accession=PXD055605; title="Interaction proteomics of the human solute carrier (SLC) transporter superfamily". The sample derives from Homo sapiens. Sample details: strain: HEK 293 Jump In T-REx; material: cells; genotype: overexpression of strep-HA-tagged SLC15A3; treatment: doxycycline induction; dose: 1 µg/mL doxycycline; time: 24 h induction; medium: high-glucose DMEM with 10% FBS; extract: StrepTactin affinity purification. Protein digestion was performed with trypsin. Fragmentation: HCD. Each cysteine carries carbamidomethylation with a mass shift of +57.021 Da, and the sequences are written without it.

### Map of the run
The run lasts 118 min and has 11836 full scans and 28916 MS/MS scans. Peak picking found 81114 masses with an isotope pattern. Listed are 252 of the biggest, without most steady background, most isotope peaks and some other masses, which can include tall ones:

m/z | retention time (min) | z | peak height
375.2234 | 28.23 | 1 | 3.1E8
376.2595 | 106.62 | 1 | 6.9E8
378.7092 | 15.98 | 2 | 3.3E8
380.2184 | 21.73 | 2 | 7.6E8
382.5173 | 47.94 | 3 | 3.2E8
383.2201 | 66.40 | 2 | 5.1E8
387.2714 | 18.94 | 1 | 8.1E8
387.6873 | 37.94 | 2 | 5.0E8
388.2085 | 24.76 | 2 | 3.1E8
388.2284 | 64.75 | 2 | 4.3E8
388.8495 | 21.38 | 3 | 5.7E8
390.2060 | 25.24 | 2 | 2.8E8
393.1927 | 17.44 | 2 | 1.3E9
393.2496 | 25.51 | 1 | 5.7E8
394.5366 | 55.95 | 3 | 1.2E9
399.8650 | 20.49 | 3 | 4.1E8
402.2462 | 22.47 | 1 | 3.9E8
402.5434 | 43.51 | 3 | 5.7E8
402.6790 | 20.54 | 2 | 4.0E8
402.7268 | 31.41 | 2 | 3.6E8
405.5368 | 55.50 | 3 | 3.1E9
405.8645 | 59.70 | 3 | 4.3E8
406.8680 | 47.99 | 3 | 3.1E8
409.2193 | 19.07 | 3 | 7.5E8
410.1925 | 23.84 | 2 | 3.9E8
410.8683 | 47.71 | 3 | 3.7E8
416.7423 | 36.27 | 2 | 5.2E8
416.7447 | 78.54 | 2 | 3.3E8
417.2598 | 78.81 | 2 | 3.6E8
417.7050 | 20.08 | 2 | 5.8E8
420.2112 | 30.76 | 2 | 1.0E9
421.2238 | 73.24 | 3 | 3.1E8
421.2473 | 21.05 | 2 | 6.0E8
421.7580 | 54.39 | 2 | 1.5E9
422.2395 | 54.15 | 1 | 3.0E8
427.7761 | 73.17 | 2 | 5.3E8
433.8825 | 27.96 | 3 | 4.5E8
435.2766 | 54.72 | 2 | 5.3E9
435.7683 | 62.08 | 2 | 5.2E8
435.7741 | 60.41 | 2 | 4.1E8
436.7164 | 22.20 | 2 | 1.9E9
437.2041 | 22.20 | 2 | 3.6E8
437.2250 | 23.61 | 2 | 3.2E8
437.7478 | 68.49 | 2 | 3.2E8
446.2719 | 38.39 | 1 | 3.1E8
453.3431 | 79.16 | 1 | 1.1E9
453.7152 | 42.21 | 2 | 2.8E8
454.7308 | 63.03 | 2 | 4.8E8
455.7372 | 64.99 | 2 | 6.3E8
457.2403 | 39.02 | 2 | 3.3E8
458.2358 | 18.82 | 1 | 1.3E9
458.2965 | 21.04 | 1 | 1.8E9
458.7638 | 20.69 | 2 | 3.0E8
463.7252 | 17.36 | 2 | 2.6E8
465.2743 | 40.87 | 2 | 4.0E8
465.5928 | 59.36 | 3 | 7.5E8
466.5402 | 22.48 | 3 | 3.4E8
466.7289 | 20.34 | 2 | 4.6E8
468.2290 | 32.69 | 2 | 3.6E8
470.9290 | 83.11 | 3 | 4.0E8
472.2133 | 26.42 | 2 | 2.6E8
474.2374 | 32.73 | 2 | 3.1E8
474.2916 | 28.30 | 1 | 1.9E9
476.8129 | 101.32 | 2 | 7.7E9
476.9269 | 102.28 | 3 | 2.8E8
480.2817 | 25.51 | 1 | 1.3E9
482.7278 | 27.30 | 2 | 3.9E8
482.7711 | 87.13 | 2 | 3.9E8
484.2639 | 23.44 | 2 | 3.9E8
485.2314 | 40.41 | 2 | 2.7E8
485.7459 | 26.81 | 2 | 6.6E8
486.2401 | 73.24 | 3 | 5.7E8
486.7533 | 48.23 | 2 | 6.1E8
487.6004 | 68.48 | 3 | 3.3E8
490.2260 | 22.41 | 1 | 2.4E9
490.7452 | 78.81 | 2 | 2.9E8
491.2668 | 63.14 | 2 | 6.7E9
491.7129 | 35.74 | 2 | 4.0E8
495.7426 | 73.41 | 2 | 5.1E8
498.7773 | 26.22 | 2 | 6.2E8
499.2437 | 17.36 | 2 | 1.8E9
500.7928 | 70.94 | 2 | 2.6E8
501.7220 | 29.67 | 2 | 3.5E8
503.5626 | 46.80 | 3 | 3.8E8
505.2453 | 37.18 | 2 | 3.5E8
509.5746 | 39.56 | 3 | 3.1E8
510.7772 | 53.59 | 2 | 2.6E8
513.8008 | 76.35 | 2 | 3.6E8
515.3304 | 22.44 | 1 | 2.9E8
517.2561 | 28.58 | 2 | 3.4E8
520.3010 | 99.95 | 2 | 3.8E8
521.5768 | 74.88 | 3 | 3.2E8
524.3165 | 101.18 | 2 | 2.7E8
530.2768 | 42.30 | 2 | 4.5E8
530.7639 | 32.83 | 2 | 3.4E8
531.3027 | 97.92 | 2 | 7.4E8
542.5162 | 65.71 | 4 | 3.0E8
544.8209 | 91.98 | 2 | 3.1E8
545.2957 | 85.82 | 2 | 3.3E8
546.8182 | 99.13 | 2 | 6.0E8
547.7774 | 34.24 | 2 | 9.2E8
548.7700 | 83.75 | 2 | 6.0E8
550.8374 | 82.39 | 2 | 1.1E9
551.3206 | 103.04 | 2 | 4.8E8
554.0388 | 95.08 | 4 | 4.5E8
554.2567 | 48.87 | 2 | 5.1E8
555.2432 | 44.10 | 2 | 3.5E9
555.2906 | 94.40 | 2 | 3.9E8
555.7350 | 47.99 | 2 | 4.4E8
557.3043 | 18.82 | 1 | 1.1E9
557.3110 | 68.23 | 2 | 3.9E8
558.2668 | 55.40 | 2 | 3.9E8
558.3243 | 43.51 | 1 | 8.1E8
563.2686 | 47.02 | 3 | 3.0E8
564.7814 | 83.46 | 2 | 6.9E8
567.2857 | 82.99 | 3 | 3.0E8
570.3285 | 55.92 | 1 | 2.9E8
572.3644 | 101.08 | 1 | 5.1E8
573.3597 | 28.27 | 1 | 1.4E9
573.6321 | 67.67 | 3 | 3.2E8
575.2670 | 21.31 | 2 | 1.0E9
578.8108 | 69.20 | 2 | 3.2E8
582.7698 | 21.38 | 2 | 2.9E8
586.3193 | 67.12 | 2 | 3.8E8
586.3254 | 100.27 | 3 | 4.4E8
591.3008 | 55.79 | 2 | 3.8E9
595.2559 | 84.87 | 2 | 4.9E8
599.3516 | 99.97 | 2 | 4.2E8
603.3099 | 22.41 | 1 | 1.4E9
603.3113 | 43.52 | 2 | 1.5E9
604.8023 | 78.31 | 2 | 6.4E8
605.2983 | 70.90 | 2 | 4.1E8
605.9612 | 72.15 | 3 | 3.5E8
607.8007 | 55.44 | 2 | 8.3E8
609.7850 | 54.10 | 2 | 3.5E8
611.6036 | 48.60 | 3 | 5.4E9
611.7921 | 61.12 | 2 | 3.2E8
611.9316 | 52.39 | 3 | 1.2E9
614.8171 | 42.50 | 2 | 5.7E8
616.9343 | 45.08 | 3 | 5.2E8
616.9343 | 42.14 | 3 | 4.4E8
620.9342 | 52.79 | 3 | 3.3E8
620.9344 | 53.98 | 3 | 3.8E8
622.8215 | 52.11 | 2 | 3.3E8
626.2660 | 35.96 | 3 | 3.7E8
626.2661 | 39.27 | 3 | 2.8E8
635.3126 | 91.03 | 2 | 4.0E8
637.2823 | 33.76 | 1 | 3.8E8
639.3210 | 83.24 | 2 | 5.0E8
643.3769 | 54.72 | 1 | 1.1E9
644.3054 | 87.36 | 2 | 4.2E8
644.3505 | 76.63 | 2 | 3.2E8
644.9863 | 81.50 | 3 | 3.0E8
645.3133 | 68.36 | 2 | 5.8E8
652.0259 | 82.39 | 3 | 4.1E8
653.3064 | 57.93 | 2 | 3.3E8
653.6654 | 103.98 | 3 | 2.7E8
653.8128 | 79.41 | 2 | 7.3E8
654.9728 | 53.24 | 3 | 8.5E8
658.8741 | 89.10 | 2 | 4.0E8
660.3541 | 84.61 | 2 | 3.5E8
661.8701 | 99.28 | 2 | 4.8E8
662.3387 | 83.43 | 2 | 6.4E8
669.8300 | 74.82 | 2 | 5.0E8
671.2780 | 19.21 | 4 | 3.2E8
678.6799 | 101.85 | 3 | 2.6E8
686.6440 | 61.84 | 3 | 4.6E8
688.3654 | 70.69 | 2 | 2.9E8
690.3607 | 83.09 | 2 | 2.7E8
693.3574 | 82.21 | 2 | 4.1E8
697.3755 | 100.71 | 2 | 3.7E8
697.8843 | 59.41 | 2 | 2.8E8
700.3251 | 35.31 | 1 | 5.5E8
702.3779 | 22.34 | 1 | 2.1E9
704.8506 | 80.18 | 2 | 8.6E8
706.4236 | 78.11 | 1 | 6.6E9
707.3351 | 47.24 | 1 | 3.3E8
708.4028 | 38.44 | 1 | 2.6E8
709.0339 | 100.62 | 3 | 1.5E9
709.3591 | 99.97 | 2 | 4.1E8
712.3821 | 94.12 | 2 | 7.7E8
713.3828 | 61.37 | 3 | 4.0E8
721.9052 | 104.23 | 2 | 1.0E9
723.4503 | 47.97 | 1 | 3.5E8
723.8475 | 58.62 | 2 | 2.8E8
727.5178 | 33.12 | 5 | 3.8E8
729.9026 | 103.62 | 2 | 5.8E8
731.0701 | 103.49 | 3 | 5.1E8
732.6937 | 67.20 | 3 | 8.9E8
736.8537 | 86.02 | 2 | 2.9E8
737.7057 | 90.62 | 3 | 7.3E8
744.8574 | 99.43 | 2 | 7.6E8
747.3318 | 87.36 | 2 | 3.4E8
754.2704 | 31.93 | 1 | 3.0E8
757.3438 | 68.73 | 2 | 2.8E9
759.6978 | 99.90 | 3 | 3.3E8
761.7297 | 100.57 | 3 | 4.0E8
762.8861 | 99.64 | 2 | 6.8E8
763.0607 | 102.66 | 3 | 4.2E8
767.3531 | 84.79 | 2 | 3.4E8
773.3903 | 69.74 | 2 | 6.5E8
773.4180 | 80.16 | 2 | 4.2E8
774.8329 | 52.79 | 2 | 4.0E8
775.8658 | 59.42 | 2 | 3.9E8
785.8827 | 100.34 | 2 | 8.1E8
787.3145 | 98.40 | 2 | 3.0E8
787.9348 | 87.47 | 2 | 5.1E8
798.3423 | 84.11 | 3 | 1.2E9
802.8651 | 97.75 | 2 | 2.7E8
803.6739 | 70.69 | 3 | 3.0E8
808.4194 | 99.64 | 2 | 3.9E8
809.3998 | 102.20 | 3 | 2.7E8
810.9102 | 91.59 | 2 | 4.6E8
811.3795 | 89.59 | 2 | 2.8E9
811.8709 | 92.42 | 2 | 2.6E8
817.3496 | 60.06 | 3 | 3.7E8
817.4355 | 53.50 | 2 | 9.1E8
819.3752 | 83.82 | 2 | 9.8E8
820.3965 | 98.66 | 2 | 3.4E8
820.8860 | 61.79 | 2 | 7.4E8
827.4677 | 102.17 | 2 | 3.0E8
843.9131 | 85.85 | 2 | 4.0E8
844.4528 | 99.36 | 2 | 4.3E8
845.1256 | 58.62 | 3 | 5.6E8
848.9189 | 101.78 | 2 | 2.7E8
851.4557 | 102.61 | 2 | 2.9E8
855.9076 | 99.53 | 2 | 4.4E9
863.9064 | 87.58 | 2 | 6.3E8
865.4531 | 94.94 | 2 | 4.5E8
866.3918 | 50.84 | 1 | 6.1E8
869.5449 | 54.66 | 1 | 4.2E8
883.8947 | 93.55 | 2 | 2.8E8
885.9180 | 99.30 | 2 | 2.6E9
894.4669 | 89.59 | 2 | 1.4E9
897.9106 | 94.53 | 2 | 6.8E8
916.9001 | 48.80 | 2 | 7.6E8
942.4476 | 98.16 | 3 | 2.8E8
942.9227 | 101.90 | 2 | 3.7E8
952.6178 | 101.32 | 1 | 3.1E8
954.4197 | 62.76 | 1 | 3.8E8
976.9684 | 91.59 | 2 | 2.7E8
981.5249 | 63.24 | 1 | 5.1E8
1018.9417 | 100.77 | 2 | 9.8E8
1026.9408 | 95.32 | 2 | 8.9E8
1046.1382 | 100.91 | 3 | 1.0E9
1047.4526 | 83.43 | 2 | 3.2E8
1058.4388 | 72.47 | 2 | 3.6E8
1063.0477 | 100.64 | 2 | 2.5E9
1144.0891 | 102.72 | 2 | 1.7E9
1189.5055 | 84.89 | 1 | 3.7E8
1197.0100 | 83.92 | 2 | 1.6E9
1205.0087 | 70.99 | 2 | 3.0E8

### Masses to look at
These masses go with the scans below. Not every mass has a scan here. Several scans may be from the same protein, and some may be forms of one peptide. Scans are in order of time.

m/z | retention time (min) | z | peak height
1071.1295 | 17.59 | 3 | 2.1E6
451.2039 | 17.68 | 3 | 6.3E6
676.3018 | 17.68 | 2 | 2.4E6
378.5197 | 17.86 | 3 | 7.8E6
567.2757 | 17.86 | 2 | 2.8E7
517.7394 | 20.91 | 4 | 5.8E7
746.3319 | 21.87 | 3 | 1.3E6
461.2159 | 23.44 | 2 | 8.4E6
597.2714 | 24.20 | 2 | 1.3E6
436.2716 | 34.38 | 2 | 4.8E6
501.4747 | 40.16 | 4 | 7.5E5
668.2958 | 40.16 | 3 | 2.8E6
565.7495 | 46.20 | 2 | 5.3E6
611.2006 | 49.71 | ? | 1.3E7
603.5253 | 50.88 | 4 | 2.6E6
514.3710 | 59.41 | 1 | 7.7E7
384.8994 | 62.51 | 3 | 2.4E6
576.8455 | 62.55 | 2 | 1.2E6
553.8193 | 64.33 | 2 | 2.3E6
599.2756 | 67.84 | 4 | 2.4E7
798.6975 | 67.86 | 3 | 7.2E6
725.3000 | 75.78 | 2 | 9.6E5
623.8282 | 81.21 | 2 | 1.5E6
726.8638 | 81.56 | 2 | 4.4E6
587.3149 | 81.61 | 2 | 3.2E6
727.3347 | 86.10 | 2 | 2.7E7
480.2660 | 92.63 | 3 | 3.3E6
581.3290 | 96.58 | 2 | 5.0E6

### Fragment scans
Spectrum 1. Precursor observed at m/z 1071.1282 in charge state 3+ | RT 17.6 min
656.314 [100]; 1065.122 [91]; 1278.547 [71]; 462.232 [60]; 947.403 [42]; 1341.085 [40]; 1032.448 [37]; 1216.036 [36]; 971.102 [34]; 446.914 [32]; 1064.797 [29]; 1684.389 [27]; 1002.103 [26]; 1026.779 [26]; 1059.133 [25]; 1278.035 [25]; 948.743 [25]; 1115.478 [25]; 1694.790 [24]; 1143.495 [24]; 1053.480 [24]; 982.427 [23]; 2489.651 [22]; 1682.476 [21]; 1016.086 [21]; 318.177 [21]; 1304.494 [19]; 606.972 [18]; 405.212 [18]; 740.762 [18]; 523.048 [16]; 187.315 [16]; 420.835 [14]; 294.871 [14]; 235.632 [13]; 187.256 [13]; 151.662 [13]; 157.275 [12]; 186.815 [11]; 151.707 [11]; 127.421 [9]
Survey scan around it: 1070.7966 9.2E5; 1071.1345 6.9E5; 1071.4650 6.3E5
Peptide: DGQ(deam)GTAGGHGSGGGQRPGGGHGSGGGQGPGDGHGSGGGK (doubtful, 30%)
Fragment assignments:
m/z 318.18: y4
m/z 405.21: y5
m/z 462.23: y6
m/z 656.31: y8
m/z 982.43: y12
m/z 1143.50: y28(2+)
m/z 1341.09: y33(2+)
m/z 1115.48: b27(2+)
m/z 1278.55: b31(2+)
m/z 1065.12: precursor-H2O(3+)

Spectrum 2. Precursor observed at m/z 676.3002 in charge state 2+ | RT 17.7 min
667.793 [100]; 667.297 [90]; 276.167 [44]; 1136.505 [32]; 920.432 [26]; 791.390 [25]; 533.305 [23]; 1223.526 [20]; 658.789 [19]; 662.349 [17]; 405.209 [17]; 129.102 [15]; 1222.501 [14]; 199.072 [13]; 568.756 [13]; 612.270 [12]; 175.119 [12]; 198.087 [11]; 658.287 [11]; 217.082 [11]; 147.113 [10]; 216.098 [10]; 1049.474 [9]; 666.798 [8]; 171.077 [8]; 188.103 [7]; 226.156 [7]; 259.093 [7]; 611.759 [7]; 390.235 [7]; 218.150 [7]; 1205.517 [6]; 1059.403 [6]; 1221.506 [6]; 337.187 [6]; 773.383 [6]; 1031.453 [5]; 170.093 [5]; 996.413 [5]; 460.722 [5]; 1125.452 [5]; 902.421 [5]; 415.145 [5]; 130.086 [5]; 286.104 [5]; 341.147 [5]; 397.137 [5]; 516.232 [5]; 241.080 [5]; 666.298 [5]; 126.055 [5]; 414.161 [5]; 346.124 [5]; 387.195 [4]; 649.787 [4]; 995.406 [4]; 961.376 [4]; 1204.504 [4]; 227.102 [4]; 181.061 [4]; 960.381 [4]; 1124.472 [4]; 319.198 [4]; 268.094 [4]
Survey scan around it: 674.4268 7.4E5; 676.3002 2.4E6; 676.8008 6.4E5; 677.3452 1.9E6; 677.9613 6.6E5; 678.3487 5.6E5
Peptide: QSSEEEEKETR (confident, 99%)
Fragment assignments:
m/z 175.12: y1
m/z 276.17: y2
m/z 405.21: y3
m/z 533.31: y4
m/z 662.35: y5
m/z 791.39: y6
m/z 920.43: y7
m/z 460.72: y7(2+)
m/z 1049.47: y8
m/z 1136.51: y9
m/z 568.76: y9(2+)
m/z 612.27: y10(2+)
m/z 216.10: b2
m/z 387.20: y3-H2O
m/z 773.38: y6-H2O
m/z 902.42: y7-H2O
m/z 516.23: y8-H2O(2+)
m/z 198.09: b2-H2O
m/z 199.07: b2-NH3
m/z 286.10: b3-NH3
m/z 414.16: b4-H2O
m/z 415.15: b4-NH3
m/z 1059.40: b9-NH3
m/z 188.10: a2
m/z 667.30: precursor-H2O(2+)
m/z 667.79: precursor-NH3(2+)
m/z 217.08: SE internal
m/z 241.08: EE-H2O internal
m/z 259.09: EE internal
m/z 346.12: SEE internal
Further peaks fit a co-eluting peptide: KPENSECDATAK (2+), giving y1 147.11, y2 218.15, b2 226.16, y3 319.20, y4 390.24, y9 995.41, y11 1221.51

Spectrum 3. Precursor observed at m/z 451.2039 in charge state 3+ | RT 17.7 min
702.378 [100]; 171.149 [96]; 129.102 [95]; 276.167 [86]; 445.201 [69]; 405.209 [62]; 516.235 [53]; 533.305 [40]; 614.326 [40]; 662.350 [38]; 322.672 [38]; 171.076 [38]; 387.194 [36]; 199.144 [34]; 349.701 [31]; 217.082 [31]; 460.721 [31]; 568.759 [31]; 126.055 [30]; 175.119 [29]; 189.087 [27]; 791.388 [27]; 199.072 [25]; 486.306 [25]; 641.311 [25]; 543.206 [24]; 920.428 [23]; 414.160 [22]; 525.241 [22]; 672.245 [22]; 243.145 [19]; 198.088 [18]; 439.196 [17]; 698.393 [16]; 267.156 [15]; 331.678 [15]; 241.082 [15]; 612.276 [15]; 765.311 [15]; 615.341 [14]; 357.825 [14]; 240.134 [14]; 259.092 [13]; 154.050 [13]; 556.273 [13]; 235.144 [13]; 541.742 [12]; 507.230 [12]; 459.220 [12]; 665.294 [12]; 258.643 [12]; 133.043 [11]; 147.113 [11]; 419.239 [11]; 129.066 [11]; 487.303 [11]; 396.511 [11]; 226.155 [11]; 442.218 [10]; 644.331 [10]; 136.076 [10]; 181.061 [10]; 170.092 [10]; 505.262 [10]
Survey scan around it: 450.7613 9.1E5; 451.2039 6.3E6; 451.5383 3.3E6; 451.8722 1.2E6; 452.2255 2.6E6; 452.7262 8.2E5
The same neutral mass as scan 2, in a different charge state and at about the same time. Shared peaks include that scan's y3, y4, y5, y6, y7, y7(2+), y9(2+) and y10(2+).
Peptide: QSSEEEEKETR (confident, 99%)
Fragment assignments:
m/z 175.12: y1
m/z 276.17: y2
m/z 405.21: y3
m/z 533.31: y4
m/z 267.16: y4(2+)
m/z 662.35: y5
m/z 331.68: y5(2+)
m/z 791.39: y6
m/z 920.43: y7
m/z 460.72: y7(2+)
m/z 525.24: y8(2+)
m/z 568.76: y9(2+)
m/z 612.28: y10(2+)
m/z 258.64: y4-NH3(2+)
m/z 644.33: y5-H2O
m/z 322.67: y5-H2O(2+)
m/z 516.24: y8-H2O(2+)
m/z 198.09: b2-H2O
m/z 199.07: b2-NH3
m/z 414.16: b4-H2O
m/z 543.21: b5-H2O
m/z 672.25: b6-H2O
m/z 445.20: precursor-H2O(3+)
m/z 189.09: SE-CO internal
m/z 217.08: SE internal
m/z 241.08: EE-H2O internal
m/z 259.09: EE internal

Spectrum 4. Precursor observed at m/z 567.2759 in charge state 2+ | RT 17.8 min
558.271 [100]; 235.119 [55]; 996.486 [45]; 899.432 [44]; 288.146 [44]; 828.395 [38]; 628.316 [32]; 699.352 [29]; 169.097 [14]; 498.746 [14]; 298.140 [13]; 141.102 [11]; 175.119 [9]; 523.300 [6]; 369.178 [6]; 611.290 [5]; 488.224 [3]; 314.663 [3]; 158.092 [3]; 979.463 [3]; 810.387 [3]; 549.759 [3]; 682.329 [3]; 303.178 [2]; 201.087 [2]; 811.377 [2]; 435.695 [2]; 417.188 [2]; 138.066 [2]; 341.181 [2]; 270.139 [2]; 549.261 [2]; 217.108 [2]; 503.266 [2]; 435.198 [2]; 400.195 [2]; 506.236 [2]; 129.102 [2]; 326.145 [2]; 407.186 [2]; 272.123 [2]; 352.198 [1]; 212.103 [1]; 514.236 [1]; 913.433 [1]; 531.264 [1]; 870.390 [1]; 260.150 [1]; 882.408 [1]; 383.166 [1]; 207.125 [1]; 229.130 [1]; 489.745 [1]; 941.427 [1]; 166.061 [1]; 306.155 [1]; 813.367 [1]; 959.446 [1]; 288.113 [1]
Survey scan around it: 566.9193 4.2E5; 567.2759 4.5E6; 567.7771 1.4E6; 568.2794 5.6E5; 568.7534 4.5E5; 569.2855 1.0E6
Peptide: HPAEAPNNGAR (confident, 99%)
Fragment assignments:
m/z 175.12: y1
m/z 303.18: y3
m/z 531.26: y5
m/z 628.32: y6
m/z 314.66: y6(2+)
m/z 699.35: y7
m/z 828.40: y8
m/z 899.43: y9
m/z 996.49: y10
m/z 498.75: y10(2+)
m/z 235.12: b2
m/z 306.16: b3
m/z 435.20: b4
m/z 506.24: b5
m/z 158.09: y1-NH3
m/z 229.13: y2-NH3
m/z 400.20: y4-NH3
m/z 514.24: y5-NH3
m/z 611.29: y6-NH3
m/z 682.33: y7-NH3
m/z 810.39: y8-H2O
m/z 811.38: y8-NH3
m/z 882.41: y9-NH3
m/z 979.46: y10-NH3
m/z 489.75: y10-H2O(2+)
m/z 217.11: b2-H2O
m/z 288.15: b3-H2O
m/z 417.19: b4-H2O
m/z 488.22: b5-H2O
m/z 813.37: b8-H2O
m/z 407.19: b8-H2O(2+)
m/z 870.39: b9-H2O
m/z 435.70: b9-H2O(2+)
m/z 941.43: b10-H2O
m/z 207.13: a2
m/z 558.27: precursor-H2O(2+)
m/z 141.10: PA-CO internal
m/z 169.10: PA internal
m/z 201.09: AE internal
m/z 212.10: PN internal
m/z 272.12: AEA internal
m/z 298.14: PAE internal
m/z 326.15: PNN internal
m/z 369.18: PAEA internal
m/z 383.17: PNNG internal

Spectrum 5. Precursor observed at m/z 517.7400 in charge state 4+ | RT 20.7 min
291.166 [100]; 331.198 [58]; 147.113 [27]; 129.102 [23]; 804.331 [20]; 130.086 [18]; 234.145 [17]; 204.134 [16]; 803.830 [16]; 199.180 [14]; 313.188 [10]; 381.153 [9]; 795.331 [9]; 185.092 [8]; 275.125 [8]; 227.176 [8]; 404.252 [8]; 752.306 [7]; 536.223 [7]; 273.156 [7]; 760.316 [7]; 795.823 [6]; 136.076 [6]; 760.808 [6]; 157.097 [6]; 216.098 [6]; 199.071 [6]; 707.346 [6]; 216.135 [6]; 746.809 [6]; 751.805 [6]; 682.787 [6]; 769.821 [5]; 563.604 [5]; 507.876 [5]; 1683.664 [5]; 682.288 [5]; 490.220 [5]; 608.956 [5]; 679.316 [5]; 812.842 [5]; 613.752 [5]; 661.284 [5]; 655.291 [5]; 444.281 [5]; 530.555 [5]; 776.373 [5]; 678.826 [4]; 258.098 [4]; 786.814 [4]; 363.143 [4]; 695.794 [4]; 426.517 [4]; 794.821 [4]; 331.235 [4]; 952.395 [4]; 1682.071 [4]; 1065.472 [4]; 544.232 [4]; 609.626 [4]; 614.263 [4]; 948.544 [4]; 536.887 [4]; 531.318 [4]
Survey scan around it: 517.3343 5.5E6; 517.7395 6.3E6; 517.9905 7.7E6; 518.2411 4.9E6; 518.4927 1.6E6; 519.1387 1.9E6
Peptide: unidentified

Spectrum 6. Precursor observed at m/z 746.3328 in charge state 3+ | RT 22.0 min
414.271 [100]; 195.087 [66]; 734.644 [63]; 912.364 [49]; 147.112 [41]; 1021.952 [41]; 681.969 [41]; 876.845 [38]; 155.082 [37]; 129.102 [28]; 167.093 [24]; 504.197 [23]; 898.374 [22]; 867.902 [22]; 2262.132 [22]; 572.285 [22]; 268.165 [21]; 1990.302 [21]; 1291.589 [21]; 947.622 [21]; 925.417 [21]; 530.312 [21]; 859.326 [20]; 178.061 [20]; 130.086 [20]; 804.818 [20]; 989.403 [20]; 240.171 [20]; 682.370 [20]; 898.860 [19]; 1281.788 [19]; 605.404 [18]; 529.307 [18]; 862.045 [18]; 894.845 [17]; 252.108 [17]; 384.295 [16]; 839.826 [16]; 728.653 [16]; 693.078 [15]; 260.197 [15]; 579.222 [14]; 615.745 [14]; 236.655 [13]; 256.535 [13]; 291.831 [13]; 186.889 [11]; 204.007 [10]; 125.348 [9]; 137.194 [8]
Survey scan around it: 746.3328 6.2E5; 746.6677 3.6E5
Peptide: GHGHDHEHSHGGYGE(me)SGAPGIK (doubtful, 15%); alternatively GHGHDHE(me)HSHGGYGESGAPGIK (doubtful, 15%)
Too few site-determining ions to place the modification firmly.
Fragment assignments for the first candidate:
m/z 147.11: y1
m/z 260.20: y2
m/z 414.27: y4
m/z 1021.95: y20(2+)
m/z 195.09: b2
m/z 252.11: b3
m/z 504.20: b5
m/z 804.82: b15(2+)
m/z 876.85: b17(2+)
m/z 912.36: b18(2+)
m/z 989.40: b20(2+)
m/z 129.10: y1-H2O
m/z 130.09: y1-NH3
m/z 167.09: a2
m/z 268.17: PGI internal

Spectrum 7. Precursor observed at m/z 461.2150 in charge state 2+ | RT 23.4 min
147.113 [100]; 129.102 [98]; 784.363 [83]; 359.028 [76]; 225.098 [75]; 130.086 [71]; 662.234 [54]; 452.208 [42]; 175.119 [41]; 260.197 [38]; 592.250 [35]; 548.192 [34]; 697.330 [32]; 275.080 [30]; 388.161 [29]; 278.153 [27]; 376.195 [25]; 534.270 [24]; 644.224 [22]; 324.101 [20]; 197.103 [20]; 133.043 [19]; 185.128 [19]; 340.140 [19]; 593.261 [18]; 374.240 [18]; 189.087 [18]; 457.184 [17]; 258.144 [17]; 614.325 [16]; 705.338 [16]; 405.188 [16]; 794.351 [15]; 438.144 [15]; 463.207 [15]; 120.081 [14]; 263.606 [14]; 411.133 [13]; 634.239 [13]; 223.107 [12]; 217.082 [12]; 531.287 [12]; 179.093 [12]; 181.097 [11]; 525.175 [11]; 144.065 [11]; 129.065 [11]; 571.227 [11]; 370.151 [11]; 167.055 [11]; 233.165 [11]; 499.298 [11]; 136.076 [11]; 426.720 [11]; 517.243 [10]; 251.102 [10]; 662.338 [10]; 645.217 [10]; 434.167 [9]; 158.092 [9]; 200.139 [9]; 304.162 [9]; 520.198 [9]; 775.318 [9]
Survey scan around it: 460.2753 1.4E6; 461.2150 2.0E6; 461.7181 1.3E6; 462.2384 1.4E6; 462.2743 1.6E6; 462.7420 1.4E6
Peptide: HSYCNLK (confident, 99%)
Fragment assignments:
m/z 147.11: y1
m/z 260.20: y2
m/z 374.24: y3
m/z 534.27: y4
m/z 697.33: y5
m/z 784.36: y6
m/z 225.10: b2
m/z 388.16: b3
m/z 548.19: b4
m/z 662.23: b5
m/z 775.32: b6
m/z 129.10: y1-H2O
m/z 130.09: y1-NH3
m/z 517.24: y4-NH3
m/z 370.15: b3-H2O
m/z 644.22: b5-H2O
m/z 197.10: a2
m/z 520.20: a4
m/z 634.24: a5
m/z 452.21: precursor-H2O(2+)
m/z 223.11: SY-CO internal
m/z 251.10: SY internal
m/z 275.08: CN internal
m/z 324.10: YC internal
m/z 411.13: SYC internal
m/z 438.14: YCN internal
m/z 525.18: SYCN internal
m/z 133.04: Imm-C(cam)
m/z 136.08: Imm-Y

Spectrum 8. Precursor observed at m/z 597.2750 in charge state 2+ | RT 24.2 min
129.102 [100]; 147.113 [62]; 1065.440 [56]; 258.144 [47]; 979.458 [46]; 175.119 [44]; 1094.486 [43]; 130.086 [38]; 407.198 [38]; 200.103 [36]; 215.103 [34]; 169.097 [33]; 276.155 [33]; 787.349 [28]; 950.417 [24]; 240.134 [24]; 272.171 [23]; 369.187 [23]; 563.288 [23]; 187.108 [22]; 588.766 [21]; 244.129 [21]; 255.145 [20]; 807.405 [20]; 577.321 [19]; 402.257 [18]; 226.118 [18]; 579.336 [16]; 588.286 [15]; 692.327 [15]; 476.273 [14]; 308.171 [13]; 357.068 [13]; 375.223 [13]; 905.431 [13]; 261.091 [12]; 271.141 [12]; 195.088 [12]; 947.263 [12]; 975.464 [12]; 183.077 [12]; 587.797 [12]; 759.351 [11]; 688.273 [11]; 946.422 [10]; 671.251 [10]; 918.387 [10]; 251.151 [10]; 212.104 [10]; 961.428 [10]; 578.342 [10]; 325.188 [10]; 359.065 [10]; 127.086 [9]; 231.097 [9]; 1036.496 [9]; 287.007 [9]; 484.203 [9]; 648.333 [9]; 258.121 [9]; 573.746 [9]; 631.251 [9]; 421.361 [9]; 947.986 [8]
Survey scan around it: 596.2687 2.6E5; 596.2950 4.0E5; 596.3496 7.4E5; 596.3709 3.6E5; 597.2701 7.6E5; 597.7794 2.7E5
Peptide: KDQ(deam)EEGVMEK (fairly confident, 90%)
Fragment assignments:
m/z 147.11: y1
m/z 276.16: y2
m/z 407.20: y3
m/z 563.29: y5
m/z 692.33: y6
m/z 950.42: y8
m/z 1065.44: y9
m/z 244.13: b2
m/z 631.25: b5
m/z 688.27: b6
m/z 787.35: b7
m/z 918.39: b8
m/z 129.10: y1-H2O
m/z 130.09: y1-NH3
m/z 258.14: y2-H2O
m/z 226.12: b2-H2O
m/z 484.20: b4-H2O
m/z 671.25: b6-NH3
m/z 759.35: a7
m/z 588.77: precursor-NH3(2+)

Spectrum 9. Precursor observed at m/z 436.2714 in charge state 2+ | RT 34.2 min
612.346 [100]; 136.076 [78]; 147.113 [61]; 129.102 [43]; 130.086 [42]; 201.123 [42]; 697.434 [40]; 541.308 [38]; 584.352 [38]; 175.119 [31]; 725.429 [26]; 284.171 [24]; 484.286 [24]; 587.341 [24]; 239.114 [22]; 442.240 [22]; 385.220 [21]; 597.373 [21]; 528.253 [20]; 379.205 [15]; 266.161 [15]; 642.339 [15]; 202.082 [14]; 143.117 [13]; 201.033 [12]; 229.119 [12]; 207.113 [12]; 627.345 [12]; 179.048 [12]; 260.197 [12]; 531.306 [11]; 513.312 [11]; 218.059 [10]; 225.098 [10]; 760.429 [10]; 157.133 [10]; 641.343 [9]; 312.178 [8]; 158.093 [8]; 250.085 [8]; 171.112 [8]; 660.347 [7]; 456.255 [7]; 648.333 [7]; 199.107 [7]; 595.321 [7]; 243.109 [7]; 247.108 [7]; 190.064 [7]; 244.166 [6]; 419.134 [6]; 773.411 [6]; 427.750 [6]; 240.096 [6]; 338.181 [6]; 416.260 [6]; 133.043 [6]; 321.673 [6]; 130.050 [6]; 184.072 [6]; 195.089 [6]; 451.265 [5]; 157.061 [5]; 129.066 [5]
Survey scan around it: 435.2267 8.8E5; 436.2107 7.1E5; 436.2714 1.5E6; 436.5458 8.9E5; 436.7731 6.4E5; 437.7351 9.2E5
Peptide: RDVAVAIK (fairly confident, 90%)
Fragment assignments:
m/z 147.11: y1
m/z 260.20: y2
m/z 442.24: b4
m/z 541.31: b5
m/z 612.35: b6
m/z 725.43: b7
m/z 129.10: y1-H2O
m/z 130.09: y1-NH3
m/z 595.32: b6-NH3
m/z 513.31: a5
m/z 584.35: a6
m/z 697.43: a7

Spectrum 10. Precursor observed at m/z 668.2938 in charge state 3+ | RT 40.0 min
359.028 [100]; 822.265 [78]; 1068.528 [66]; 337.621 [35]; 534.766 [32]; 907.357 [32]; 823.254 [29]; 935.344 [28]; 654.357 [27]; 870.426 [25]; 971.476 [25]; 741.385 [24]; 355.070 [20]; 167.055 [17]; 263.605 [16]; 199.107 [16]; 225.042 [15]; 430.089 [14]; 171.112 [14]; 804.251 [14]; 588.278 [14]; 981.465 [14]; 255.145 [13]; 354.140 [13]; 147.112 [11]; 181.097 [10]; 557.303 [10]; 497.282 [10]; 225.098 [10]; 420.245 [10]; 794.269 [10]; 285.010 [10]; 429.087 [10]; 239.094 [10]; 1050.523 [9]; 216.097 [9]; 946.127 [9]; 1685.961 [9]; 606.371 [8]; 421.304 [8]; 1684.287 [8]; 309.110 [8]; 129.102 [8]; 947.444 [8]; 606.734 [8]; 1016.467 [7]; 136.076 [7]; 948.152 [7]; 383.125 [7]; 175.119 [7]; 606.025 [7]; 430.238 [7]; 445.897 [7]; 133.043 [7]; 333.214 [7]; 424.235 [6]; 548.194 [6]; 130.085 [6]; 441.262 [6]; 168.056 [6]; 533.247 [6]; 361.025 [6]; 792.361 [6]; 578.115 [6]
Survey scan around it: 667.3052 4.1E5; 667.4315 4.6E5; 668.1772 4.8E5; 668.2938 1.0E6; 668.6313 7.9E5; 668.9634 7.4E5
Peptide: HSYCCGGLPTESPHSSVK (confident, 99%)
Fragment assignments:
m/z 147.11: y1
m/z 333.21: y3
m/z 420.25: y4
m/z 557.30: y5
m/z 654.36: y6
m/z 741.39: y7
m/z 870.43: y8
m/z 971.48: y9
m/z 1068.53: y10
m/z 534.77: y10(2+)
m/z 225.10: b2
m/z 548.19: b4
m/z 383.13: b6(2+)
m/z 822.27: b7
m/z 935.34: b8
m/z 129.10: y1-H2O
m/z 130.09: y1-NH3
m/z 1050.52: y10-H2O
m/z 804.25: b7-H2O
m/z 794.27: a7
m/z 907.36: a8
m/z 171.11: GL internal
m/z 181.10: PT-H2O internal
m/z 199.11: PT internal
m/z 133.04: Imm-C(cam)
m/z 136.08: Imm-Y

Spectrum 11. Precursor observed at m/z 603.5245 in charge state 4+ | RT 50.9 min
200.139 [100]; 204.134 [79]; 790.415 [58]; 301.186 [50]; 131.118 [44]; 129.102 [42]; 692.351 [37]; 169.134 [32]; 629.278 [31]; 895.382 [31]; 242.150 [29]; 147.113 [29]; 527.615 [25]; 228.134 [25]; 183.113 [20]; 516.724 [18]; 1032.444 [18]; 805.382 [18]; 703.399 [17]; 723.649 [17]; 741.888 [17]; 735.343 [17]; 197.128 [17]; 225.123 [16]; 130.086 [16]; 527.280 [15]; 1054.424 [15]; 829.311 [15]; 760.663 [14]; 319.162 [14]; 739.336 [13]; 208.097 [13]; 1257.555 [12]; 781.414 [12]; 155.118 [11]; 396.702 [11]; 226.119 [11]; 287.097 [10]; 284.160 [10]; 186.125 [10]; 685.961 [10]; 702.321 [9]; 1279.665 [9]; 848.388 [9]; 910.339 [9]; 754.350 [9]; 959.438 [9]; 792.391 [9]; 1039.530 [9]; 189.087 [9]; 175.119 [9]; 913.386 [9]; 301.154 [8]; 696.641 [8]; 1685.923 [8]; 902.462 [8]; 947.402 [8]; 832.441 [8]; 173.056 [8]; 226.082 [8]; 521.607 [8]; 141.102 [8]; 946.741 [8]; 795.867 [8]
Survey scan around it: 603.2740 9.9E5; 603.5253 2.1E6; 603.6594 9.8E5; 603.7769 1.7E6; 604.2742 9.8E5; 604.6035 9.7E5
Peptide: LQNGDLDHM(ox)IPQHCSSELDGK selected as M+1 (leaning, 80%)
Fragment assignments:
m/z 147.11: y1
m/z 204.13: y2
m/z 319.16: y3
m/z 895.38: y8
m/z 1032.44: y9
m/z 516.72: y9(2+)
m/z 1257.56: y11
m/z 629.28: y11(2+)
m/z 723.65: y19(3+)
m/z 242.15: b2
m/z 129.10: y1-H2O
m/z 130.09: y1-NH3
m/z 186.13: y2-H2O
m/z 301.15: y3-H2O
m/z 225.12: b2-NH3
m/z 287.10: NGD internal

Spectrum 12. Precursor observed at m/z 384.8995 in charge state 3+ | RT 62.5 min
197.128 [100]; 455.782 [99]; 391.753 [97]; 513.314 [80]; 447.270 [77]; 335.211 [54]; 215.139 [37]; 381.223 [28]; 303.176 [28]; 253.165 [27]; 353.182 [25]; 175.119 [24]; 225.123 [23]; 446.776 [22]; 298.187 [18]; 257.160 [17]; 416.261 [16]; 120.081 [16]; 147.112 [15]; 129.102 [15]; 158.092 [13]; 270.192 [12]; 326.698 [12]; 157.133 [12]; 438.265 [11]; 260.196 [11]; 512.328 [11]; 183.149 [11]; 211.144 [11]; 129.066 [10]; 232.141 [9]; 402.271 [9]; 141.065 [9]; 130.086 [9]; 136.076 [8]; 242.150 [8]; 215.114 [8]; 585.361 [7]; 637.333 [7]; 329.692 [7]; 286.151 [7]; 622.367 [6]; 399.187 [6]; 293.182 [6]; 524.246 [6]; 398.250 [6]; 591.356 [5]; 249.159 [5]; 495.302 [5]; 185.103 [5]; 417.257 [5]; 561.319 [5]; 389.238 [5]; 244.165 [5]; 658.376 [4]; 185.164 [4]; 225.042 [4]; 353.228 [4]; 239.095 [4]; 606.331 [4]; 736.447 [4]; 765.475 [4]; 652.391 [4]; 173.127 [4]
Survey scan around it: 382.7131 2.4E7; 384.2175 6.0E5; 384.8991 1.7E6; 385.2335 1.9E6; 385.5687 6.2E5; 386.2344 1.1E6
Peptide: ELQLRPLAGR (confident, 99%)
Fragment assignments:
m/z 175.12: y1
m/z 232.14: y2
m/z 303.18: y3
m/z 416.26: y4
m/z 513.31: y5
m/z 257.16: y5(2+)
m/z 335.21: y6(2+)
m/z 391.75: y7(2+)
m/z 455.78: y8(2+)
m/z 512.33: y9(2+)
m/z 158.09: y1-NH3
m/z 215.11: y2-NH3
m/z 286.15: y3-NH3
m/z 398.25: y4-H2O
m/z 652.39: y6-NH3
m/z 326.70: y6-NH3(2+)
m/z 765.48: y7-NH3
m/z 447.27: y8-NH3(2+)
m/z 225.12: b2-H2O
m/z 353.18: b3-H2O
m/z 622.37: b5-H2O
m/z 215.14: a2
m/z 129.07: AG internal
m/z 183.15: PL-CO internal
m/z 211.14: PL internal
m/z 242.15: LQ internal
m/z 270.19: LR internal
m/z 495.30: QLRP internal

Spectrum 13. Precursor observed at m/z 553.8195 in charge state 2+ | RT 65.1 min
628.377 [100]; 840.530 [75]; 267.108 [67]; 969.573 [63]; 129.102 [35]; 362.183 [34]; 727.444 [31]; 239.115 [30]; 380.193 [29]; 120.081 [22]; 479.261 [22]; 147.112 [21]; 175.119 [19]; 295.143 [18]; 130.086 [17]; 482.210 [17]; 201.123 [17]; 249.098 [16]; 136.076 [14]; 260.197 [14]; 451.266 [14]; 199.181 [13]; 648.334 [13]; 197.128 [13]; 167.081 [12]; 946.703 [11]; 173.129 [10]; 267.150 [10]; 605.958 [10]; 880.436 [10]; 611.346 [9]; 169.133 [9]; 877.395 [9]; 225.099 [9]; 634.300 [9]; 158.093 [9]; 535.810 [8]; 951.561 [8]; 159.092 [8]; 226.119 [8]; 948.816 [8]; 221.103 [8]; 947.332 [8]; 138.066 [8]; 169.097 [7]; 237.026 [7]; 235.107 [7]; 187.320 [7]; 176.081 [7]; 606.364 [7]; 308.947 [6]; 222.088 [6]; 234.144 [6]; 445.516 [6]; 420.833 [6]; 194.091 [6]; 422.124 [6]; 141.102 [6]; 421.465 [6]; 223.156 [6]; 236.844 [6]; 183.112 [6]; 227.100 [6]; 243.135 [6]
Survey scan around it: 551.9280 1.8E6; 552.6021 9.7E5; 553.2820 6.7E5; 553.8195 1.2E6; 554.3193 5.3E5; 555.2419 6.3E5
Peptide: HEIVPKDIR (fairly confident, 85%)
Fragment assignments:
m/z 175.12: y1
m/z 628.38: y5
m/z 727.44: y6
m/z 840.53: y7
m/z 969.57: y8
m/z 267.11: b2
m/z 380.19: b3
m/z 479.26: b4
m/z 158.09: y1-NH3
m/z 611.35: y5-NH3
m/z 951.56: y8-H2O
m/z 249.10: b2-H2O
m/z 362.18: b3-H2O
m/z 239.12: a2
m/z 451.27: a4
m/z 169.13: VP-CO internal
m/z 197.13: VP internal
m/z 243.14: EI internal

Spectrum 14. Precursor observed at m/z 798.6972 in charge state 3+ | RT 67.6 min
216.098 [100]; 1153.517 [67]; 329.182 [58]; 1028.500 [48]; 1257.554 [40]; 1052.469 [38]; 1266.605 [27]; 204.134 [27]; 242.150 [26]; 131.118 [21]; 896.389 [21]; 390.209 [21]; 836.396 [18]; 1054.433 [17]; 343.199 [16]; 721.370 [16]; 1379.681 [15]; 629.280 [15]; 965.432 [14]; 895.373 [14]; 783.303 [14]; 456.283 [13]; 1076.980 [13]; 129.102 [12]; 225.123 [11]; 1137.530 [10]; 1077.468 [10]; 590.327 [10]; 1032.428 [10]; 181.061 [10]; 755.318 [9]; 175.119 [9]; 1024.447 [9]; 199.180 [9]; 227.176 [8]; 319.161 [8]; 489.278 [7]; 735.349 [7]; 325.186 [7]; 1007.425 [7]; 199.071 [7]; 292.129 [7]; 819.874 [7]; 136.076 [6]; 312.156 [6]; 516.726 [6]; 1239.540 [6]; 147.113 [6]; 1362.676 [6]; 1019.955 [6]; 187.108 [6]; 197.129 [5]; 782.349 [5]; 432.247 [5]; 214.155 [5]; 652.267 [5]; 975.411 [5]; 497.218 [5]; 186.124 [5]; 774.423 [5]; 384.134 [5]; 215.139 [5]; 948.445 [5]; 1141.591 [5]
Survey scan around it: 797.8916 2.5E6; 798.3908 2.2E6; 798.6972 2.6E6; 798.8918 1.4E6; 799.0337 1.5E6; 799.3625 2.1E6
Peptide: LQNGDLDHMIPQHCSSELDGK (confident, 99%)
Fragment assignments:
m/z 147.11: y1
m/z 204.13: y2
m/z 319.16: y3
m/z 432.25: y4
m/z 735.35: y7
m/z 895.37: y8
m/z 1032.43: y9
m/z 516.73: y9(2+)
m/z 1257.55: y11
m/z 629.28: y11(2+)
m/z 819.87: y14(2+)
m/z 1019.96: y18(2+)
m/z 1076.98: y19(2+)
m/z 242.15: b2
m/z 1024.45: b9
m/z 1137.53: b10
m/z 129.10: y1-H2O
m/z 186.12: y2-H2O
m/z 187.11: y2-NH3
m/z 1239.54: y11-H2O
m/z 225.12: b2-NH3
m/z 1007.43: b9-NH3
m/z 214.16: a2
m/z 384.13: DHM internal
m/z 497.22: LDHM internal

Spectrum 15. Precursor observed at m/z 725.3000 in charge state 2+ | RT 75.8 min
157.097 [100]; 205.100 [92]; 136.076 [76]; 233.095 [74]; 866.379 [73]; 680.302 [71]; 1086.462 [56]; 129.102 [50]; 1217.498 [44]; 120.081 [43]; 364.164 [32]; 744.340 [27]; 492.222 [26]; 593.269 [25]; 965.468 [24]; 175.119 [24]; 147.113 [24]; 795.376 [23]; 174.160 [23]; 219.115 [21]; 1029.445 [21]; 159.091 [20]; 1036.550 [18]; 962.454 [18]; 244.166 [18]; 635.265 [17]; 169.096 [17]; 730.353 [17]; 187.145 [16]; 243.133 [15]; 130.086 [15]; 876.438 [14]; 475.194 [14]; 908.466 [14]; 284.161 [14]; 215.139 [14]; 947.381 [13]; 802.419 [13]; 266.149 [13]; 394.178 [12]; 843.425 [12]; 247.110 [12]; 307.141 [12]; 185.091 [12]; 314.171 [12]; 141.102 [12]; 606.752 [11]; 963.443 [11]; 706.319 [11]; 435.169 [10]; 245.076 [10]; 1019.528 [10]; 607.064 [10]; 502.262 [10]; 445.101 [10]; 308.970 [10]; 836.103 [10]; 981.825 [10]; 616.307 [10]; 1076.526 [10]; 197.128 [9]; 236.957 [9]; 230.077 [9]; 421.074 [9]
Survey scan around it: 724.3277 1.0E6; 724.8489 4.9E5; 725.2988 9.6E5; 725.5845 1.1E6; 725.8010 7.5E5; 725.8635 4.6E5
Peptide: TMMGYWSTQGCK (confident, 99%)
Fragment assignments:
m/z 147.11: y1
m/z 307.14: y2
m/z 364.16: y3
m/z 492.22: y4
m/z 593.27: y5
m/z 680.30: y6
m/z 866.38: y7
m/z 1029.45: y8
m/z 1086.46: y9
m/z 1217.50: y10
m/z 233.10: b2
m/z 129.10: y1-H2O
m/z 130.09: y1-NH3
m/z 475.19: y4-NH3
m/z 205.10: a2
m/z 136.08: Imm-Y
m/z 159.09: Imm-W

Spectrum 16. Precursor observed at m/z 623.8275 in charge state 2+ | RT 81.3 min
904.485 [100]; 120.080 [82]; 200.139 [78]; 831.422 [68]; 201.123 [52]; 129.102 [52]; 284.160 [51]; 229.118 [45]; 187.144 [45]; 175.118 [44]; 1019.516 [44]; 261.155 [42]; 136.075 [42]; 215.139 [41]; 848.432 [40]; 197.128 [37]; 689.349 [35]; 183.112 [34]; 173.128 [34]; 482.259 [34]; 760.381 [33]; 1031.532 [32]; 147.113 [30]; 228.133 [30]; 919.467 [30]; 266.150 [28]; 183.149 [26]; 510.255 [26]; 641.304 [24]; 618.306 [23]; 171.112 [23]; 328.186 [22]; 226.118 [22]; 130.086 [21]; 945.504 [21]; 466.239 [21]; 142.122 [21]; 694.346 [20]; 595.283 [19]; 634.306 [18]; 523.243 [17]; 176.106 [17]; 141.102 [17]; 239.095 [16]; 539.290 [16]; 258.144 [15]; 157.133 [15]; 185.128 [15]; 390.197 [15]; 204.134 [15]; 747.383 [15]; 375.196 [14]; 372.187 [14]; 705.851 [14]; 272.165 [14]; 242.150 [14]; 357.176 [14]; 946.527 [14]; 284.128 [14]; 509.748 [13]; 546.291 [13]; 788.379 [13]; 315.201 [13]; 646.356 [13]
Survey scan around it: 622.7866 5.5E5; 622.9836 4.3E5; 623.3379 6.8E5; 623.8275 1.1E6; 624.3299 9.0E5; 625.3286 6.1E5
Peptide: LDVATLEEATGK (confident, 99%)
Fragment assignments:
m/z 147.11: y1
m/z 204.13: y2
m/z 634.31: y6
m/z 747.38: y7
m/z 848.43: y8
m/z 919.47: y9
m/z 229.12: b2
m/z 328.19: b3
m/z 129.10: y1-H2O
m/z 130.09: y1-NH3
m/z 482.26: b5-H2O
m/z 201.12: a2

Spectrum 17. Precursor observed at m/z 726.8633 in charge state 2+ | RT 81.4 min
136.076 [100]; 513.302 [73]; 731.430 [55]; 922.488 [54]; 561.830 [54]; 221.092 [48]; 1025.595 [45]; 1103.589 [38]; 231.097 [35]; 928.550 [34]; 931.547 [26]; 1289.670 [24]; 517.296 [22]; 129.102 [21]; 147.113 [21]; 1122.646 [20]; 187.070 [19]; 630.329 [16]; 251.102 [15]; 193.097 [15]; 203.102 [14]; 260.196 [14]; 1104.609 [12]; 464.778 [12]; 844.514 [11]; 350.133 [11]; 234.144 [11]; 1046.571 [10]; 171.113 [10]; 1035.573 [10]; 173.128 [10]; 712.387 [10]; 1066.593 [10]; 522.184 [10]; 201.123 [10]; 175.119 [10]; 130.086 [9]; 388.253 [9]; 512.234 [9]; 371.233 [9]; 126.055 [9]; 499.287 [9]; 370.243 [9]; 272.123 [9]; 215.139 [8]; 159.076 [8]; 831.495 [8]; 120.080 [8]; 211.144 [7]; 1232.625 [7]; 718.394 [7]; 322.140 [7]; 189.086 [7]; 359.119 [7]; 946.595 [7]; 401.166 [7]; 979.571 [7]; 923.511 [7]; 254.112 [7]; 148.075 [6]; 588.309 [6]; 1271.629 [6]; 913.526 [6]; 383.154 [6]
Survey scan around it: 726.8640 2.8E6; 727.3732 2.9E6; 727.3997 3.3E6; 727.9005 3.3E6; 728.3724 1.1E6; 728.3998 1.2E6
Peptide: YGEGDSLTLQ(deam)QLK (confident, 98%)
Fragment assignments:
m/z 147.11: y1
m/z 260.20: y2
m/z 388.25: y3
m/z 517.30: y4
m/z 731.43: y6
m/z 844.51: y7
m/z 931.55: y8
m/z 1046.57: y9
m/z 1103.59: y10
m/z 1232.63: y11
m/z 1289.67: y12
m/z 221.09: b2
m/z 350.13: b3
m/z 522.18: b5
m/z 129.10: y1-H2O
m/z 130.09: y1-NH3
m/z 370.24: y3-H2O
m/z 371.23: y3-NH3
m/z 499.29: y4-H2O
m/z 913.53: y8-H2O
m/z 1271.63: y12-H2O
m/z 193.10: a2
m/z 322.14: a3
m/z 159.08: GE-CO internal
m/z 173.13: SL-CO internal
m/z 187.07: GE internal
m/z 201.12: SL internal
m/z 215.14: LT internal
m/z 359.12: GEGD internal
m/z 136.08: Imm-Y

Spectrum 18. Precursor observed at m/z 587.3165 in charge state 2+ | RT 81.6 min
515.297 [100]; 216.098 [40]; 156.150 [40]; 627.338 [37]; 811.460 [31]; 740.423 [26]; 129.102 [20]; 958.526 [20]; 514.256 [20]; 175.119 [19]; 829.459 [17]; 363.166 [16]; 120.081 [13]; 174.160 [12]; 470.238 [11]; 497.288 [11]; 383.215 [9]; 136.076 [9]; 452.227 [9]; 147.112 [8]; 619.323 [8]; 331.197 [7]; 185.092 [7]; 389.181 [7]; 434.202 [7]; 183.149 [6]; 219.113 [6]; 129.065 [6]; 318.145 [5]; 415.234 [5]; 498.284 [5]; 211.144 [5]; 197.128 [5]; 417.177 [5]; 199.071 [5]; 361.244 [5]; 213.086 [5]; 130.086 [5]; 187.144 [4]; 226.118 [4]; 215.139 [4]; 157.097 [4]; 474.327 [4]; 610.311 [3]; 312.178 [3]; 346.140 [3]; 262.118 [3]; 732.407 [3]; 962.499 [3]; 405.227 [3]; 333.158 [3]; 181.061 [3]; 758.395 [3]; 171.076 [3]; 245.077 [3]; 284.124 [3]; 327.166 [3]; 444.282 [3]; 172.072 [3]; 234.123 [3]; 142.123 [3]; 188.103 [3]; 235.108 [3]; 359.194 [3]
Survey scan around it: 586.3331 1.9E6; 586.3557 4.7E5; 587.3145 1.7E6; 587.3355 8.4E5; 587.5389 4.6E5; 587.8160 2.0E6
Peptide: TNFAILMAHR (fairly confident, 90%)
Fragment assignments:
m/z 175.12: y1
m/z 312.18: y2
m/z 383.22: y3
m/z 514.26: y4
m/z 627.34: y5
m/z 740.42: y6
m/z 811.46: y7
m/z 958.53: y8
m/z 216.10: b2
m/z 363.17: b3
m/z 434.20: b4
m/z 610.31: y5-NH3
m/z 199.07: b2-NH3
m/z 346.14: b3-NH3
m/z 417.18: b4-NH3
m/z 188.10: a2
m/z 333.16: NFA internal
m/z 120.08: Imm-F

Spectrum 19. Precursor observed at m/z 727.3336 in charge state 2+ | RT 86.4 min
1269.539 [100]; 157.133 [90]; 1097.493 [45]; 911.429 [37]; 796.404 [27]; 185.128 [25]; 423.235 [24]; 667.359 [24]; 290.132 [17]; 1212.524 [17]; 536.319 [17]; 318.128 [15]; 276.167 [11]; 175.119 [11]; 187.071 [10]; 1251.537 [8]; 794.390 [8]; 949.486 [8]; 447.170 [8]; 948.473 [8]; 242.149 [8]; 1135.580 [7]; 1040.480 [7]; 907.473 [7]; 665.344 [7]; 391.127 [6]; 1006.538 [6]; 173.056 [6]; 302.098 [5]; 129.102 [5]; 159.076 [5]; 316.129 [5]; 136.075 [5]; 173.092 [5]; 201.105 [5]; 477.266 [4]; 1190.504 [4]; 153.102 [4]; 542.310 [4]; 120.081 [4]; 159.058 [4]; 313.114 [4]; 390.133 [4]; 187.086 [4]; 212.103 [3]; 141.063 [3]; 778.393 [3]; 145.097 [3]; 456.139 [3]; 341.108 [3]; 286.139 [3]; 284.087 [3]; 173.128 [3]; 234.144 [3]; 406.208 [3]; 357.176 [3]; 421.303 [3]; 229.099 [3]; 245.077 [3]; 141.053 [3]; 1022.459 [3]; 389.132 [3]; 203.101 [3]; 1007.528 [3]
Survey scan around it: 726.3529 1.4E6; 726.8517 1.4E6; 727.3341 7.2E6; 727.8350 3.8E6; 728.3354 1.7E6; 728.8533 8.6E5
Peptide: AIGDGEDEMLFTR (confident, 99%)
Fragment assignments:
m/z 175.12: y1
m/z 276.17: y2
m/z 423.24: y3
m/z 536.32: y4
m/z 667.36: y5
m/z 796.40: y6
m/z 911.43: y7
m/z 1040.48: y8
m/z 1097.49: y9
m/z 1212.52: y10
m/z 1269.54: y11
m/z 185.13: b2
m/z 242.15: b3
m/z 357.18: b4
m/z 406.21: y3-NH3
m/z 778.39: y6-H2O
m/z 1022.46: y8-H2O
m/z 1251.54: y11-H2O
m/z 157.13: a2
m/z 159.08: GE-CO internal
m/z 173.06: GD internal
m/z 187.07: GE internal
m/z 245.08: ED internal
m/z 284.09: DGE-H2O internal
m/z 286.14: IGD internal
m/z 302.10: DGE internal
m/z 120.08: Imm-F

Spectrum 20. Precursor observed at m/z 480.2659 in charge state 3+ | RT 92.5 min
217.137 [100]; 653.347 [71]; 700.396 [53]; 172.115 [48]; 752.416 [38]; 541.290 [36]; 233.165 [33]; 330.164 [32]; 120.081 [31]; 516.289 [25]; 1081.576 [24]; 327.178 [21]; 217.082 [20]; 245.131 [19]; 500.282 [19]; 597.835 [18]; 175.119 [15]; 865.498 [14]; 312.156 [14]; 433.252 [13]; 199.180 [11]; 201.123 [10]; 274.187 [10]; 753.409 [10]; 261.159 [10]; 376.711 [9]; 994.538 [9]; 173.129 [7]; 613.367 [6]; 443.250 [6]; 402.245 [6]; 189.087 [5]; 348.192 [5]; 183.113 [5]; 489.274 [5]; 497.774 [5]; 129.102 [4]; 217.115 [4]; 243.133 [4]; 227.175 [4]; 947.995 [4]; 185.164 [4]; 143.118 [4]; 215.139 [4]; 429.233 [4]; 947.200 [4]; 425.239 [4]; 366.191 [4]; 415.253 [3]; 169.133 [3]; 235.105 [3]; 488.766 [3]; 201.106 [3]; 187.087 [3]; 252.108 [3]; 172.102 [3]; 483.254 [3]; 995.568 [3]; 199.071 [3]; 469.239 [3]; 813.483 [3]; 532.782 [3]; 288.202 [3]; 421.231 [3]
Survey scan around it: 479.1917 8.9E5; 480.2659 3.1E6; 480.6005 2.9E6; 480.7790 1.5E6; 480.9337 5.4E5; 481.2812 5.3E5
Peptide: MIISELVHNNLR (confident, 99%)
Fragment assignments:
m/z 175.12: y1
m/z 288.20: y2
m/z 402.25: y3
m/z 516.29: y4
m/z 653.35: y5
m/z 327.18: y5(2+)
m/z 752.42: y6
m/z 376.71: y6(2+)
m/z 865.50: y7
m/z 433.25: y7(2+)
m/z 994.54: y8
m/z 497.77: y8(2+)
m/z 1081.58: y9
m/z 541.29: y9(2+)
m/z 597.84: y10(2+)
m/z 245.13: b2
m/z 488.77: y8-H2O(2+)
m/z 532.78: y9-NH3(2+)
m/z 217.14: a2
m/z 173.13: IS-CO internal
m/z 183.11: IS-H2O internal
m/z 189.09: SE-CO internal
m/z 199.07: SE-H2O internal
m/z 199.18: II-CO internal
m/z 201.12: IS internal
m/z 215.14: EL-CO internal
m/z 217.08: SE internal
m/z 227.18: II internal
m/z 243.13: EL internal
m/z 252.11: HN internal
m/z 312.16: ISE-H2O internal
m/z 330.16: ISE internal
m/z 429.23: SELV internal
m/z 443.25: IISE internal
Further peaks fit a co-eluting peptide: FLSLPEVR (2+), giving b2 261.16, y2 274.19, b3 348.19, y4 500.28, y5 613.37, y6 700.40, y7 813.48

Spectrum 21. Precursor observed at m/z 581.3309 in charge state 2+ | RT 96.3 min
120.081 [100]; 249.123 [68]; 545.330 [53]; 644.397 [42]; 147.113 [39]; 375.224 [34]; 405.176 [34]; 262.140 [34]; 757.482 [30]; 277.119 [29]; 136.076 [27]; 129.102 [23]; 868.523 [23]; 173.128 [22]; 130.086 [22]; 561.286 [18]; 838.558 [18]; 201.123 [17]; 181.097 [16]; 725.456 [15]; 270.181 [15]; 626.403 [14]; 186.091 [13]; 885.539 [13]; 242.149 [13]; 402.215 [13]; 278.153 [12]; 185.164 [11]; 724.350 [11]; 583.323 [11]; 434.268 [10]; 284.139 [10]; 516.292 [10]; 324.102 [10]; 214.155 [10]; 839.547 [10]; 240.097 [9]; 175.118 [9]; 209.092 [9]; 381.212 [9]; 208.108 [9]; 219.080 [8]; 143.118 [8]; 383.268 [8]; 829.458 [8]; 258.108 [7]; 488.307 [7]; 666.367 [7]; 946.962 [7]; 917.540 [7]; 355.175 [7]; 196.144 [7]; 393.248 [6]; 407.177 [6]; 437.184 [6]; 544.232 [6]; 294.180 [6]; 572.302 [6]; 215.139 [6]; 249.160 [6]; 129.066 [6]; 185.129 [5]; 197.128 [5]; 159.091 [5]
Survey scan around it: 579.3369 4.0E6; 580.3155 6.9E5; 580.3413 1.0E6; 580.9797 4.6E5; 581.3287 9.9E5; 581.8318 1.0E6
Peptide: FEQIVGILDK (confident, 99%)
Fragment assignments:
m/z 147.11: y1
m/z 262.14: y2
m/z 375.22: y3
m/z 488.31: y4
m/z 545.33: y5
m/z 644.40: y6
m/z 757.48: y7
m/z 885.54: y8
m/z 277.12: b2
m/z 405.18: b3
m/z 129.10: y1-H2O
m/z 130.09: y1-NH3
m/z 434.27: y8-H2O(2+)
m/z 249.12: a2
m/z 214.16: QI-CO internal
m/z 240.10: EQ-H2O internal
m/z 242.15: QI internal
m/z 258.11: EQ internal
m/z 270.18: IVG internal
m/z 383.27: IVGI internal
m/z 120.08: Imm-F

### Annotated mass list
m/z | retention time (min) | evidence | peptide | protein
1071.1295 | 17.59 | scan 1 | DGQ(deam)GTAGGHGSGGGQRPGGGHGSGGGQGPGDGHGSGGGK (only a guess) | IRS4, if the peptide is right
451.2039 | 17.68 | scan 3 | QSSEEEEKETR | SLC39A7
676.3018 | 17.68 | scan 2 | QSSEEEEKETR | SLC39A7
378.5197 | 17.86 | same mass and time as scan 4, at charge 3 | HPAEAPNNGAR | IRS4
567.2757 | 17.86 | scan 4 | HPAEAPNNGAR | IRS4
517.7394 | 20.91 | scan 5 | no label | -
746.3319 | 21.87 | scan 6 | GHGHDHEHSHGGYGE(me)SGAPGIK (only a guess) | SLC39A7, if the peptide is right
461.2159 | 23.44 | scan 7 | HSYCNLK | MARVELD1
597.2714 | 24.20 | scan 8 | KDQ(deam)EEGVMEK | SLC39A14
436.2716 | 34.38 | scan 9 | RDVAVAIK | EPHA7
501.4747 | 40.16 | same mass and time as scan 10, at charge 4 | HSYCCGGLPTESPHSSVK | ADGRL2
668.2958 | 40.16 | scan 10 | HSYCCGGLPTESPHSSVK | ADGRL2
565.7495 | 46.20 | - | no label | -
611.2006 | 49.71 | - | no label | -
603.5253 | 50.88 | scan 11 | LQNGDLDHM(ox)IPQHCSSELDGK selected as M+1 (uncertain) | SLC39A14, if the peptide is right
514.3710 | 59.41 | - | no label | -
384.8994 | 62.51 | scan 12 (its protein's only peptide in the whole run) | ELQLRPLAGR | SAYSD1 (rests on one peptide)
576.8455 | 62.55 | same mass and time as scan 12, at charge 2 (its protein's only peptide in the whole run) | ELQLRPLAGR | SAYSD1 (rests on one peptide)
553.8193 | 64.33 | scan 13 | HEIVPKDIR | -
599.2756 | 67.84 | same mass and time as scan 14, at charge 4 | LQNGDLDHMIPQHCSSELDGK | SLC39A14
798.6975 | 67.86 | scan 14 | LQNGDLDHMIPQHCSSELDGK | SLC39A14
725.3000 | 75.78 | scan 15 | TMMGYWSTQGCK | ADGRL2
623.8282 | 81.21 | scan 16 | LDVATLEEATGK | EPHA7
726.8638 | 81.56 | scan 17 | YGEGDSLTLQ(deam)QLK | SLC39A14
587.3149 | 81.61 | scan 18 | TNFAILMAHR | ADGRL2
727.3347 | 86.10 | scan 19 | AIGDGEDEMLFTR | IRS4
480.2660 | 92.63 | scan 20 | MIISELVHNNLR | ADGRL2 (or a close relative)
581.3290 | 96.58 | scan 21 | FEQIVGILDK | EPHA7

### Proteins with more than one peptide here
- Scans 4 and 19: 2 peptides of Insulin receptor substrate 4 (IRS4, O14654). These scans cover residues 385-397 and 445-455 of its 1257 residues. Scan 1 may belong here too.
- Scans 8, 14 and 17: 3 peptides of Metal cation symporter ZIP14 (SLC39A14, Q15043). These scans cover residues 51-63 and 267-297 of its 492 residues. Scan 11 may belong here too.
- Scans 9, 16 and 21: 3 peptides of Ephrin type-A receptor 7 (EPHA7, Q15375). These scans cover residues 530-541, 658-665 and 883-892 of its 998 residues.
- Scans 10, 15, 18 and 20: 4 peptides of Adhesion G protein-coupled receptor L2 (ADGRL2, O95490). These scans cover residues 797-808, 825-834, 1101-1118 and 1262-1273 of its 1459 residues. 1 of the peptides could also come from a close relative.